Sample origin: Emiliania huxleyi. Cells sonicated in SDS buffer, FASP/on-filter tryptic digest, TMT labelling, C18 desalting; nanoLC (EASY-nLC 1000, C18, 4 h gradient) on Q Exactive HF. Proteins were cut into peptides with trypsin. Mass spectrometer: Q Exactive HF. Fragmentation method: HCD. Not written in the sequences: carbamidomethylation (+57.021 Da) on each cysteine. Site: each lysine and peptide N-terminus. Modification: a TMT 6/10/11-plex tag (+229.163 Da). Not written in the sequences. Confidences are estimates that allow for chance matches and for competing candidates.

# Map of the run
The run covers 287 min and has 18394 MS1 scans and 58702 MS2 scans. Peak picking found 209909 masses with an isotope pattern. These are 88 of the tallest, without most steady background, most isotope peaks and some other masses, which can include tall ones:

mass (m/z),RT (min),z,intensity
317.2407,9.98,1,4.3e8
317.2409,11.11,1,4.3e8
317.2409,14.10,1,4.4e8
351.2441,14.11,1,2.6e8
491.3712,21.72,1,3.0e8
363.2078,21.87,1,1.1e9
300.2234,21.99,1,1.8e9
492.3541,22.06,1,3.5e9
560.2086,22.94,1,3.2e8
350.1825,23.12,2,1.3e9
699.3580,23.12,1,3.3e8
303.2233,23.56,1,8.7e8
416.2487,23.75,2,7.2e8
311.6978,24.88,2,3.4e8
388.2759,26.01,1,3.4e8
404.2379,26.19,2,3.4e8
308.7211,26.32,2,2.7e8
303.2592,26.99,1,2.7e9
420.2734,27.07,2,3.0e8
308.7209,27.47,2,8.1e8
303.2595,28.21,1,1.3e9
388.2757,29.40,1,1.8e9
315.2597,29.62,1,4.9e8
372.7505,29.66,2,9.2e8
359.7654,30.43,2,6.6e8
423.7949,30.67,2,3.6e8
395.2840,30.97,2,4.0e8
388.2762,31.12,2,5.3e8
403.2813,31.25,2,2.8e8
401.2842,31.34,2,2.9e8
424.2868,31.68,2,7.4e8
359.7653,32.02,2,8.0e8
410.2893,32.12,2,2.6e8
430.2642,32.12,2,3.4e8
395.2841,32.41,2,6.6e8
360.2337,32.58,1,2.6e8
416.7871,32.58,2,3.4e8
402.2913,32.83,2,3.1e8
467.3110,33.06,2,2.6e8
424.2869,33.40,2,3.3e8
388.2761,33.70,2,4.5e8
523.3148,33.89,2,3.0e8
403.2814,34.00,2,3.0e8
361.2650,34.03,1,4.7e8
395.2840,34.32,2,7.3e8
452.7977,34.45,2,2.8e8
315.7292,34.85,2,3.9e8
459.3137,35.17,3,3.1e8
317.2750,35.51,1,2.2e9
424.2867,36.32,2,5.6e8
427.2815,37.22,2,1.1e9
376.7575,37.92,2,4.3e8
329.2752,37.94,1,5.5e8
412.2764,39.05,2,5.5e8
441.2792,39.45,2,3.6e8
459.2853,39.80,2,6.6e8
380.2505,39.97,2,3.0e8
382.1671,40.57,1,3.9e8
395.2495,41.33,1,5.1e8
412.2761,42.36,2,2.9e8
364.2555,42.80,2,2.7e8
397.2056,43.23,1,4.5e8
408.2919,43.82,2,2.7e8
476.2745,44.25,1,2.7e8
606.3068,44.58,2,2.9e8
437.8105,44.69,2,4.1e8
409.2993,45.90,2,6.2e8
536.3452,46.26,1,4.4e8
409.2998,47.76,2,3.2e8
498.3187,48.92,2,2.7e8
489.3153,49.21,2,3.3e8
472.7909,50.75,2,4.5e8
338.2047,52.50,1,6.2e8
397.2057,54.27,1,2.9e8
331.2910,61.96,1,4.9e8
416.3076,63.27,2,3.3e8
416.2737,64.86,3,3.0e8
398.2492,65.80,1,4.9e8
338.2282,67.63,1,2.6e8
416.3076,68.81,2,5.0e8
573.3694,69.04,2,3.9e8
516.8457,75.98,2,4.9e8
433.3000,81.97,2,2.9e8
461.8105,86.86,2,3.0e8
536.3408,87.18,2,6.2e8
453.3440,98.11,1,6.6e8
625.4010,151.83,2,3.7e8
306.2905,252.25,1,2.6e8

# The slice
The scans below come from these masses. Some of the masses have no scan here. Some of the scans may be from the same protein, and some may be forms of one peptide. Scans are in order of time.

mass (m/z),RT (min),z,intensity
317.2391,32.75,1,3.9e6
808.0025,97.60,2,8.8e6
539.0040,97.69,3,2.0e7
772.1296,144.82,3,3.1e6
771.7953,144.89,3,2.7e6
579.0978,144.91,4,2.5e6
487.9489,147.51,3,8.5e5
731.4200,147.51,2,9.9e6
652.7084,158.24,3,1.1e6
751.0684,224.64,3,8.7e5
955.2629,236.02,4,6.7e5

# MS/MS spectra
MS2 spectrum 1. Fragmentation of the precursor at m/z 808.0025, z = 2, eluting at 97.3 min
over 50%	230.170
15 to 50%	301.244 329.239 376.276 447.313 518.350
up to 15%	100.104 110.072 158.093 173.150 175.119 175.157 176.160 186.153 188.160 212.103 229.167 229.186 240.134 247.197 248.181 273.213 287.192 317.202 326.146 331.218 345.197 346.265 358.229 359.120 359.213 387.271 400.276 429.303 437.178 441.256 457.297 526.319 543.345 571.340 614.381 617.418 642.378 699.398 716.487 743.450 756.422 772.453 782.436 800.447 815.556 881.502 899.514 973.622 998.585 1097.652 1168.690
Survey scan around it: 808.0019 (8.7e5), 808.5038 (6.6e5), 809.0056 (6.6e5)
Marked peaks:
- 376.276: y1 +K
- 447.313: y2 +A
- 518.350: y3 +A
- 617.418: y4 +V
- 716.487: y5 +V
- 815.556: y6 +V
- 973.622: y8 +GT
- 329.239: b1 +V
- 457.297: b2 +Q
- 571.340: b3 +N
- 642.378: b4 +A
- 699.398: b5 +G
- 800.447: b6 +T
- 899.514: b7 +V
- 998.585: b8 +V
- 1097.652: b9 +V
- 1168.690: b10 +A
- 782.436: b6-H2O
- 881.502: b7-H2O
- 301.244: a1
- 429.303: a2
- 543.345: a3
- 614.381: a4
- 772.453: a6
- 230.170: whole tag
Peptide candidates:
#1 VQNAGTVVVAAK [99%]
Protein: Malate dehydrogenase (EMIHUDRAFT_448597, R1B7T2)

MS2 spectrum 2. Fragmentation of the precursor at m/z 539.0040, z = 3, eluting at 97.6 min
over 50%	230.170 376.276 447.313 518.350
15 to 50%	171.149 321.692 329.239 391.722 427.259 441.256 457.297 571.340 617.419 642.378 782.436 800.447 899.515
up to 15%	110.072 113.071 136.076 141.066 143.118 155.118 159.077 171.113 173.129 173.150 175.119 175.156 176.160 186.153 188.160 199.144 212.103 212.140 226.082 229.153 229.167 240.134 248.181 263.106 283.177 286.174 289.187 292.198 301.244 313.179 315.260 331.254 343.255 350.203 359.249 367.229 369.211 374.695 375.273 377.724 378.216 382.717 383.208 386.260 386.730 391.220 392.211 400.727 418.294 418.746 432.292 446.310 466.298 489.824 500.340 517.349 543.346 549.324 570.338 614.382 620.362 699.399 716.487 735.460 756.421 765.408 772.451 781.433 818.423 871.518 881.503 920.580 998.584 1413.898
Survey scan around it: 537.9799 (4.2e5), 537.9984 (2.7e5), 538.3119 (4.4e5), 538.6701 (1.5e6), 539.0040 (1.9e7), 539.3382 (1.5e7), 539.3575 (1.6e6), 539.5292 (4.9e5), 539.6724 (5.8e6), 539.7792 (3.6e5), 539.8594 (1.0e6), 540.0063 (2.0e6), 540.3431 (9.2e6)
The same neutral mass as scan 1, at another charge and at about the same time. Recurring here: scan 1's b6, b7, b8, y1, y2, y3, y4 and y5.
Marked peaks:
- 376.276: y1 +K
- 447.313: y2 +A
- 518.350: y3 +A
- 617.419: y4 +V
- 716.487: y5 +V
- 329.239: b1 +V
- 457.297: b2 +Q
- 571.340: b3 +N
- 642.378: b4 +A
- 699.399: b5 +G
- 800.447: b6 +T
- 899.515: b7 +V
- 998.584: b8 +V
- 359.249: y1-NH3
- 500.340: y3-H2O
- 782.436: b6-H2O
- 881.503: b7-H2O
- 301.244: a1
- 543.346: a3
- 614.382: a4
- 772.451: a6
- 871.518: a7
- 141.066: internal-GT-H2O
- 143.118: internal-VA-CO
- 159.077: internal-GT
- 171.113: internal-VA
- 171.149: internal-VV-CO
- 199.144: internal-VV
- 230.170: whole tag
Peptide candidates:
#1 VQNAGTVVVAAK [99%]
Protein: Malate dehydrogenase (EMIHUDRAFT_448597, R1B7T2)

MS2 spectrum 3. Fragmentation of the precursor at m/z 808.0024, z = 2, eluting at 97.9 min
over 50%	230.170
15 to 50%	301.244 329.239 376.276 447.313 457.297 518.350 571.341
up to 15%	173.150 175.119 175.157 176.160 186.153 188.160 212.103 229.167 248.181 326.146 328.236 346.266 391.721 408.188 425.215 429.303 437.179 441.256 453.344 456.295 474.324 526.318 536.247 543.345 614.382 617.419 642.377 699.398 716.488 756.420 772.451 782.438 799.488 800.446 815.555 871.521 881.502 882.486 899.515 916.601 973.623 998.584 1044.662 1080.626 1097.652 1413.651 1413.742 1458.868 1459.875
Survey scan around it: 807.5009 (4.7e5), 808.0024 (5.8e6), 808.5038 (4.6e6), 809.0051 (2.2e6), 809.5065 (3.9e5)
The same neutral mass as scan 2, at another charge and at about the same time. The peaks in common include scan 2's b6, b7, b8, y1, y2, y3, y4 and y5.
Marked peaks:
- 376.276: y1 +K
- 447.313: y2 +A
- 518.350: y3 +A
- 617.419: y4 +V
- 716.488: y5 +V
- 815.555: y6 +V
- 916.601: y7 +T
- 973.623: y8 +G
- 1044.662: y9 +A
- 329.239: b1 +V
- 457.297: b2 +Q
- 571.341: b3 +N
- 642.377: b4 +A
- 699.398: b5 +G
- 800.446: b6 +T
- 899.515: b7 +V
- 998.584: b8 +V
- 1097.652: b9 +V
- 782.438: b6-H2O
- 881.502: b7-H2O
- 882.486: b7-NH3
- 1080.626: b9-NH3
- 301.244: a1
- 429.303: a2
- 543.345: a3
- 614.382: a4
- 772.451: a6
- 871.521: a7
- 799.488: p-NH3 2+
- 230.170: whole tag
Peptide candidates:
#1 VQNAGTVVVAAK [99%]
Protein: Malate dehydrogenase (EMIHUDRAFT_448597, R1B7T2)

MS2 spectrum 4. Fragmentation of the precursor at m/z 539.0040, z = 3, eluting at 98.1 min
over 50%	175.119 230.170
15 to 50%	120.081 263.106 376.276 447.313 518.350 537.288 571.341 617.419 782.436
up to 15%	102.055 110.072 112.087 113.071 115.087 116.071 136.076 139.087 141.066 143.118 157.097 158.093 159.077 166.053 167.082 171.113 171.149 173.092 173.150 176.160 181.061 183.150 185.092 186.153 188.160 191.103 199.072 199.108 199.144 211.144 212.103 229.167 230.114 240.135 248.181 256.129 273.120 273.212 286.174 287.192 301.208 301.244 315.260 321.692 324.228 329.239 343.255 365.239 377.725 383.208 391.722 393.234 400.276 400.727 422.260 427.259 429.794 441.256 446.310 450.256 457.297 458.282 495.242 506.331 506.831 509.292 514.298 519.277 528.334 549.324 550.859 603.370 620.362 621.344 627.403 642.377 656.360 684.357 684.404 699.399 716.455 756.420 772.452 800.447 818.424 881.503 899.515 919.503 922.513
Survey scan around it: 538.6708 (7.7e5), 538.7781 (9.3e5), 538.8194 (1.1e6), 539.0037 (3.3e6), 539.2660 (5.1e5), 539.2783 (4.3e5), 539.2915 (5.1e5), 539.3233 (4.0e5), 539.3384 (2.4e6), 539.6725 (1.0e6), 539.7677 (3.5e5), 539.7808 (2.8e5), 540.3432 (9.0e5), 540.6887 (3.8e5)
The same precursor as scan 2. The peaks in common include scan 2's b4, b5, b6, b7, y1, y2, y3 and y4.
Marked peaks:
- 376.276: y1 +K
- 447.313: y2 +A
- 518.350: y3 +A
- 617.419: y4 +V
- 329.239: b1 +V
- 457.297: b2 +Q
- 571.341: b3 +N
- 642.377: b4 +A
- 699.399: b5 +G
- 800.447: b6 +T
- 899.515: b7 +V
- 782.436: b6-H2O
- 881.503: b7-H2O
- 301.244: a1
- 772.452: a6
- 212.103: internal-AGT-H2O
- 230.114: internal-AGT
- 230.170: whole tag
Peptide candidates:
#1 VQNAGTVVVAAK [99%]
Protein: Malate dehydrogenase (EMIHUDRAFT_448597, R1B7T2)

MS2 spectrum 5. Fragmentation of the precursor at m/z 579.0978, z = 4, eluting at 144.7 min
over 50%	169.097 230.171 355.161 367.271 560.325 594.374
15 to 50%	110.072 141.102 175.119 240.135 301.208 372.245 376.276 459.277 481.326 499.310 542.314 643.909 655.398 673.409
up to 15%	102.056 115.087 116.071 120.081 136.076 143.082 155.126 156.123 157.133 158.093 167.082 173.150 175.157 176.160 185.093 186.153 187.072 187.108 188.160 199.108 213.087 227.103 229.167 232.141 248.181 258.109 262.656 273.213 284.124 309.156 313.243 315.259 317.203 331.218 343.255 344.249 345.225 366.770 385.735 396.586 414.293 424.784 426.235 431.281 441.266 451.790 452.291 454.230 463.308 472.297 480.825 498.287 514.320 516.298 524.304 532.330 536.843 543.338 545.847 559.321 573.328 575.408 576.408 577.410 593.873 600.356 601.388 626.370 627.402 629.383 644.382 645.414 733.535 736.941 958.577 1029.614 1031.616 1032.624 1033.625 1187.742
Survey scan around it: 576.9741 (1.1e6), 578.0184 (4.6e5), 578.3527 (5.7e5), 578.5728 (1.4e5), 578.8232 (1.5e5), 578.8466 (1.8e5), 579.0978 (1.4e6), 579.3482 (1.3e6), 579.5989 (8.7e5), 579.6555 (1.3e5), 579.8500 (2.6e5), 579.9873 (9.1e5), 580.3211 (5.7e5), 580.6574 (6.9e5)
Marked peaks:
- 376.276: y1 +K
- 733.535: y2 +K
- 367.271: y2 2+
- 424.784: y3 2+ +D
- 481.326: y4 2+ +L
- 545.847: y5 2+ +E
- 1187.742: y6 +P
- 594.374: y6 2+
- 396.586: y6 3+
- 643.909: y7 2+ +V
- 736.941: y9 2+ +AD
- 301.208: b1 +A
- 372.245: b2 +A
- 459.277: b3 +S
- 560.325: b4 +T
- 673.409: b5 +I
- 536.843: y5-H2O 2+
- 441.266: b3-H2O
- 542.314: b4-H2O
- 655.398: b5-H2O
- 273.213: a1
- 344.249: a2
- 431.281: a3
- 532.330: a4
- 645.414: a5
- 115.087: internal-AA-CO
- 141.102: internal-PA-CO
- 143.082: internal-AA
- 169.097: internal-PA
- 187.072: internal-AD
- 199.108: internal-PE-CO
- 227.103: internal-PE
- 240.135: internal-PAA
- 258.109: internal-AAD
- 355.161: internal-PAAD
- 454.230: internal-PAADV
- 102.056: E immonium
- 230.171: whole tag
Peptide candidates:
#1 AASTIPAADVPELDKK [99%]
Protein: Malate dehydrogenase (EMIHUDRAFT_448597, R1B7T2)

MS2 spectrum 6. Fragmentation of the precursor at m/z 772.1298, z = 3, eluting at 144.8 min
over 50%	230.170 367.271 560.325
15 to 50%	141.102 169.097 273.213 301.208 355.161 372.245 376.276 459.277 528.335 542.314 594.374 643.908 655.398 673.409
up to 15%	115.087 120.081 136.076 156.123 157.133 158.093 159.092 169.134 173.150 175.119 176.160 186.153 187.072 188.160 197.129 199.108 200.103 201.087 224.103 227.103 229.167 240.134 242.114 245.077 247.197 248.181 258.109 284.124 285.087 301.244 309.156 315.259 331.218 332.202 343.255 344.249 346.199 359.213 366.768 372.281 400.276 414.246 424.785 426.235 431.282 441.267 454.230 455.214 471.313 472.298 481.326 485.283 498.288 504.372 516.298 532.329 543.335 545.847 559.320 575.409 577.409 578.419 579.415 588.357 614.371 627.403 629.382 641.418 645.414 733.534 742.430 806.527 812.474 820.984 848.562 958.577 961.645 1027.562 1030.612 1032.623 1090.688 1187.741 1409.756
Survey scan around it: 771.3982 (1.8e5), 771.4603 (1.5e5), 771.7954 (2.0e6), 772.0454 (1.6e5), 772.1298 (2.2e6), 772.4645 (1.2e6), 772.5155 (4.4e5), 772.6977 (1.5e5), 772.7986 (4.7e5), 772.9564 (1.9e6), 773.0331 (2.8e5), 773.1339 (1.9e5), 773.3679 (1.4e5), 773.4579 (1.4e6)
Marked peaks:
- 376.276: y1 +K
- 733.534: y2 +K
- 367.271: y2 2+
- 848.562: y3 +D
- 424.785: y3 2+
- 961.645: y4 +L
- 481.326: y4 2+
- 1090.688: y5 +E
- 545.847: y5 2+
- 1187.741: y6 +P
- 594.374: y6 2+
- 643.908: y7 2+ +V
- 820.984: y11 2+
- 301.208: b1 +A
- 372.245: b2 +A
- 459.277: b3 +S
- 560.325: b4 +T
- 673.409: b5 +I
- 1027.562: b9
- 812.474: y11-NH3 2+
- 441.267: b3-H2O
- 542.314: b4-H2O
- 655.398: b5-H2O
- 273.213: a1
- 344.249: a2
- 431.282: a3
- 532.329: a4
- 645.414: a5
- 141.102: internal-PA-CO
- 169.097: internal-PA
- 169.134: internal-VP-CO
- 187.072: internal-AD
- 197.129: internal-VP
- 199.108: internal-PE-CO
- 227.103: internal-PE
- 240.134: internal-PAA
- 258.109: internal-AAD
- 355.161: internal-PAAD
- 454.230: internal-PAADV
- 455.214: internal-PELD
- 230.170: whole tag
Peptide candidates:
#1 AASTIPAADVPELDKK at M+1 [99%]
Protein: Malate dehydrogenase (EMIHUDRAFT_448597, R1B7T2)

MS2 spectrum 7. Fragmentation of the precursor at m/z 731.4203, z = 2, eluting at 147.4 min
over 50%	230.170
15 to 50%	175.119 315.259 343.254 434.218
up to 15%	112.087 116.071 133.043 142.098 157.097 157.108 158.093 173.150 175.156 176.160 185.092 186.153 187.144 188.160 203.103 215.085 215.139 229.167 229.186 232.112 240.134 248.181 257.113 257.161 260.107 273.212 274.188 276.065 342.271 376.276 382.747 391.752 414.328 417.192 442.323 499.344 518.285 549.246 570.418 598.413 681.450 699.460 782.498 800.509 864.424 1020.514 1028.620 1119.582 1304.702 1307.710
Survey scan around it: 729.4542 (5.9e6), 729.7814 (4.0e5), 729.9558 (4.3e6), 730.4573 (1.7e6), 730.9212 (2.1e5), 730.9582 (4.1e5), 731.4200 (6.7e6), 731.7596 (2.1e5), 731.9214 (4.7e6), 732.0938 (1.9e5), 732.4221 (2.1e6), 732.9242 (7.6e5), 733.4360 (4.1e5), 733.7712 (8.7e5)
Marked peaks:
- 175.119: y1 +R
- 274.188: y2 +V
- 434.218: y3 +C
- 549.246: y4 +D
- 864.424: y7 +TTL
- 1020.514: y9 +GV
- 1119.582: y10 +V
- 343.254: b1 +I
- 442.323: b2 +V
- 499.344: b3 +G
- 598.413: b4 +V
- 699.460: b5 +T
- 800.509: b6 +T
- 1028.620: b8 +LD
- 157.108: y1-H2O
- 158.093: y1-NH3
- 257.161: y2-NH3
- 417.192: y3-NH3
- 681.450: b5-H2O
- 782.498: b6-H2O
- 315.259: a1
- 414.328: a2
- 570.418: a4
- 157.097: internal-VG
- 185.092: internal-TT-H2O
- 187.144: internal-TL-CO
- 203.103: internal-TT
- 215.139: internal-TL
- 232.112: internal-CV-CO
- 260.107: internal-CV
- 276.065: internal-DC
- 112.087: R-NH3 immonium
- 133.043: C(cam) immonium
- 230.170: whole tag
Peptide candidates:
#1 IVGVTTLDCVR [99%]
Protein: Malate dehydrogenase (EMIHUDRAFT_448597, R1B7T2)

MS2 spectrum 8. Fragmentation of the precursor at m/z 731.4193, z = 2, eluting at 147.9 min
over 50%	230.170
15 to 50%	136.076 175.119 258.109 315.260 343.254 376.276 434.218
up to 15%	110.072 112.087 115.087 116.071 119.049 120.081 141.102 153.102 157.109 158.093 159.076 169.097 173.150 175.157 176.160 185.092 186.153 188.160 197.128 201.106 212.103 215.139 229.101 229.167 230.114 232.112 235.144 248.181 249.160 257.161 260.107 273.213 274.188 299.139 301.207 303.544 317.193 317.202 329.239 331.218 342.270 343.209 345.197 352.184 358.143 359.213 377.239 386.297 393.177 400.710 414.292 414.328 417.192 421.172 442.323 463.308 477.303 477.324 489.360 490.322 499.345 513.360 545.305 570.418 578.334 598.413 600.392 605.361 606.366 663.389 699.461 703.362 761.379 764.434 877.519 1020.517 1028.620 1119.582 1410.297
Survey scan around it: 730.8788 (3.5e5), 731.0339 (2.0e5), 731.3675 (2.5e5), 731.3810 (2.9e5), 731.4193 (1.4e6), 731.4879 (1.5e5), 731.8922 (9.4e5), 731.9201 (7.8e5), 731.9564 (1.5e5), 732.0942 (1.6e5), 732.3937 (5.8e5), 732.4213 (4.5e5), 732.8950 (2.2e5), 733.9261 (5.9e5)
The same precursor as scan 7. The peaks in common include that scan's b4, b5, b8, y1, y2, y3, y9 and y10.
Marked peaks:
- 175.119: y1 +R
- 274.188: y2 +V
- 434.218: y3 +C
- 1020.517: y9
- 1119.582: y10 +V
- 343.254: b1 +I
- 442.323: b2 +V
- 499.345: b3 +G
- 598.413: b4 +V
- 699.461: b5 +T
- 1028.620: b8 +TLD
- 157.109: y1-H2O
- 158.093: y1-NH3
- 257.161: y2-NH3
- 417.192: y3-NH3
- 315.260: a1
- 414.328: a2
- 570.418: a4
- 112.087: R-NH3 immonium
- 230.170: whole tag
Peptide candidates:
#1 IVGVTTLDCVR [99%]
Protein: Malate dehydrogenase (EMIHUDRAFT_448597, R1B7T2)

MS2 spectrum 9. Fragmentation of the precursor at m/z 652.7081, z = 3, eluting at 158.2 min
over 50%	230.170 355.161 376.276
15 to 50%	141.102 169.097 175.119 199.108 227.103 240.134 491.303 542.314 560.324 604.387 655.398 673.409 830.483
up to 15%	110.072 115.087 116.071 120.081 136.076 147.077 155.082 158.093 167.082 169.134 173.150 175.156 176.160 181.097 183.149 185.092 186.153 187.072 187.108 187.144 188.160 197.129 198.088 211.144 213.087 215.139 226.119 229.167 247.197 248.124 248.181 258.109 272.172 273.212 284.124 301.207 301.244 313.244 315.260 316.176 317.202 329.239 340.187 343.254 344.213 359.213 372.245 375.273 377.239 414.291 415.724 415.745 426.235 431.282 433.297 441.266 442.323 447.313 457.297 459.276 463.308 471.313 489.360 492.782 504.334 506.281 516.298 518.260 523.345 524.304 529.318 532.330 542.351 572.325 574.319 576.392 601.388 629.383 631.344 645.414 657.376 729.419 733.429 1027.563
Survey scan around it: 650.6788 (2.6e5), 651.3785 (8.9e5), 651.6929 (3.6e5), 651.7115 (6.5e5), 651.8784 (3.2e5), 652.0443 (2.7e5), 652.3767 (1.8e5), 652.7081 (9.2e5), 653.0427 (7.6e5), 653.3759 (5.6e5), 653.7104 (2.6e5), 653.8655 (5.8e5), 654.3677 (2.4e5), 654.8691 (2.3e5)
Compared with scan 5, this peptide measures about 357.26 Da lighter. Shared peaks include scan 5's b1, b2, b3, b4, b5 and y1. Shifted by that mass, divided by the ion's charge: that scan's y6 to 830.483 (y5 here), y6 2+ to 415.745 (y5 2+ here).
Marked peaks:
- 376.276: y1 +K
- 491.303: y2 +D
- 604.387: y3 +L
- 733.429: y4 +E
- 830.483: y5 +P
- 415.745: y5 2+
- 301.207: b1 +A
- 372.245: b2 +A
- 459.276: b3 +S
- 560.324: b4 +T
- 673.409: b5 +I
- 1027.563: b9
- 441.266: b3-H2O
- 542.314: b4-H2O
- 655.398: b5-H2O
- 273.212: a1
- 431.282: a3
- 532.330: a4
- 645.414: a5
- 240.134: internal-PAA
- 258.109: internal-AAD
- 340.187: internal-PEL
- 355.161: internal-PAAD
- 230.170: whole tag
Peptide candidates:
#1 AASTIPAADVPELDK [99%]
Protein: Malate dehydrogenase (EMIHUDRAFT_448597, R1B7T2)

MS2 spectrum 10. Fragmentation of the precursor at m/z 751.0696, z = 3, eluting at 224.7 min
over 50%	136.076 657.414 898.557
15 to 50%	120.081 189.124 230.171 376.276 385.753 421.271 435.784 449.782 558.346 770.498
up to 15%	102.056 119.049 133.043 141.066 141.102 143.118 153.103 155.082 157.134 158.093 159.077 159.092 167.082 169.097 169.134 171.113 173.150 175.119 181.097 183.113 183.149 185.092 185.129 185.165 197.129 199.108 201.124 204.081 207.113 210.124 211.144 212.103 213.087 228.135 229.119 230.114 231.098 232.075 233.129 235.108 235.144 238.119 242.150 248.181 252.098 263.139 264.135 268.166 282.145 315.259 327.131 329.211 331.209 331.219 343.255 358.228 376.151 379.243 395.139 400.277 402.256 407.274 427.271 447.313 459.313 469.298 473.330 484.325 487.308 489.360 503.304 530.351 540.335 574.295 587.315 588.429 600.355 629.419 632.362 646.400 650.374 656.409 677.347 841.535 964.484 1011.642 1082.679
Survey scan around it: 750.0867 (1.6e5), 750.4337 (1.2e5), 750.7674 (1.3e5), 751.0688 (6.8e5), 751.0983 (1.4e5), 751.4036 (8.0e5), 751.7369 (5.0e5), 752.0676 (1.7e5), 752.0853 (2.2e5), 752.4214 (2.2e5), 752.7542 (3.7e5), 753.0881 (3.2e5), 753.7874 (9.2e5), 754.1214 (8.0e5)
Marked peaks:
- 189.124: y2 +VA
- 343.255: b1 +L
- 400.277: b2 +G
- 487.308: b3 +S
- 558.346: b4 +A
- 657.414: b5 +V
- 770.498: b6 +L
- 841.535: b7 +A
- 898.557: b8 +G
- 1011.642: b9 +L
- 1082.679: b10 +A
- 171.113: y2-H2O
- 469.298: b3-H2O
- 540.335: b4-H2O
- 315.259: a1
- 459.313: a3
- 530.351: a4
- 629.419: a5
- 141.066: internal-SA-H2O
- 157.134: internal-LA-CO
- 159.077: internal-SA
- 181.097: internal-TP-H2O
- 185.129: internal-LA
- 199.108: internal-TP
- 204.081: internal-CA-CO
- 207.113: internal-AY-CO
- 212.103: internal-AGT-H2O
- 213.087: internal-TE-H2O
- 230.114: internal-AGT
- 231.098: internal-TE
- 232.075: internal-CA
- 235.108: internal-AY
- 235.144: internal-YV-CO
- 242.150: internal-LAG
- 263.139: internal-YV
- 395.139: internal-CAY
- 102.056: E immonium
- 133.043: C(cam) immonium
- 136.076: Y immonium
- 230.171: whole tag
Peptide candidates:
#1 LGSAVLAGLAGTPTTECAYVA [99%]
Protein: Malate dehydrogenase (EMIHUDRAFT_448597, R1B7T2)

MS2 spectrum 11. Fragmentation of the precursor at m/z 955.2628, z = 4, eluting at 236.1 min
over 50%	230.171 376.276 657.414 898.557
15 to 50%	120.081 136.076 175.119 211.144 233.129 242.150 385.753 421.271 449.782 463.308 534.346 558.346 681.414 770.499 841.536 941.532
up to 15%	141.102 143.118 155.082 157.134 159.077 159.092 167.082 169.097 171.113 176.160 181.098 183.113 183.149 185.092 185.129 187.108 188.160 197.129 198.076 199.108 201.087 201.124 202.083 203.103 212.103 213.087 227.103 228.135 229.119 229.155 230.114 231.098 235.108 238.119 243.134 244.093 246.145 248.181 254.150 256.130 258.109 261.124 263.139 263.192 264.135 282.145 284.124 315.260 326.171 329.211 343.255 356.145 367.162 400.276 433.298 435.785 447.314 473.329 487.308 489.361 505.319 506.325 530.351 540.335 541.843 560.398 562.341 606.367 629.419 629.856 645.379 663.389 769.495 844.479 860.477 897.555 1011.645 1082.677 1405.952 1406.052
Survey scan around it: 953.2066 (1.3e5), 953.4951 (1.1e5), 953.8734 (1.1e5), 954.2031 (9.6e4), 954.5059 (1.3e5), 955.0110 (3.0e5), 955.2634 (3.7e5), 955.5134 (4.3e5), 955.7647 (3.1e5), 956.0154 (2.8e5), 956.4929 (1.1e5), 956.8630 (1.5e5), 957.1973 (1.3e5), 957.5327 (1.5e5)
Marked peaks:
- 376.276: y1 +K
- 463.308: y2 +S
- 534.346: y3 +A
- 681.414: y4 +F
- 844.479: y5 +Y
- 941.532: y6 +P
- 343.255: b1 +L
- 400.276: b2 +G
- 487.308: b3 +S
- 558.346: b4 +A
- 657.414: b5 +V
- 770.499: b6 +L
- 841.536: b7 +A
- 898.557: b8 +G
- 1011.645: b9 +L
- 1082.677: b10 +A
- 540.335: b4-H2O
- 315.260: a1
- 530.351: a4
- 629.419: a5
- 143.118: internal-AV-CO
- 157.134: internal-LA-CO
- 159.077: internal-SA
- 171.113: internal-AV
- 181.098: internal-TP-H2O
- 183.113: internal-VT-H2O
- 183.149: internal-LP-CO
- 185.092: internal-TT-H2O
- 185.129: internal-LA
- 199.108: internal-TP
- 201.124: internal-VT
- 202.083: internal-SN
- 203.103: internal-TT
- 211.144: internal-LP
- 212.103: internal-AGT-H2O
- 213.087: internal-TE-H2O
- 230.114: internal-AGT
- 231.098: internal-TE
- 233.129: internal-PY-CO
- 235.108: internal-AY
- 238.119: internal-GTP-H2O
- 242.150: internal-LAG
- 243.134: internal-EL
- 256.130: internal-GTP
- 261.124: internal-PY
- 263.139: internal-YV
- 120.081: F immonium
- 136.076: Y immonium
- 230.171: whole tag
Peptide candidates:
#1 LGSAVLAGLAGTPTTECAYVASNVTELPYFASK at M+1 [98%]
Protein: Malate dehydrogenase (EMIHUDRAFT_448597, R1B7T2)

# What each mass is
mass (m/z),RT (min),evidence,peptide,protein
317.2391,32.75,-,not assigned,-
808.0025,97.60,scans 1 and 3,VQNAGTVVVAAK,Malate dehydrogenase (R1B7T2)
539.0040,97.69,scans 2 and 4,VQNAGTVVVAAK,Malate dehydrogenase (R1B7T2)
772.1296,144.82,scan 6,AASTIPAADVPELDKK at M+1,Malate dehydrogenase (R1B7T2)
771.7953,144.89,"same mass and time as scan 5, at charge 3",AASTIPAADVPELDKK,Malate dehydrogenase (R1B7T2)
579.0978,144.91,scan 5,AASTIPAADVPELDKK,Malate dehydrogenase (R1B7T2)
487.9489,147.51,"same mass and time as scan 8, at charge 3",IVGVTTLDCVR,Malate dehydrogenase (R1B7T2)
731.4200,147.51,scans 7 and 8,IVGVTTLDCVR,Malate dehydrogenase (R1B7T2)
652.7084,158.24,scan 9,AASTIPAADVPELDK,Malate dehydrogenase (R1B7T2)
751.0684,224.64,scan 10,LGSAVLAGLAGTPTTECAYVA,Malate dehydrogenase (R1B7T2)
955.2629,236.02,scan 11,LGSAVLAGLAGTPTTECAYVASNVTELPYFASK at M+1,Malate dehydrogenase (R1B7T2)

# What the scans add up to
- Scans 1, 2, 3, 4, 5, 6, 7, 8, 9, 10 and 11: 6 peptides of Malate dehydrogenase (EMIHUDRAFT_448597, R1B7T2). These scans cover residues 154-164, 202-229 and 246-278 of its 339 residues.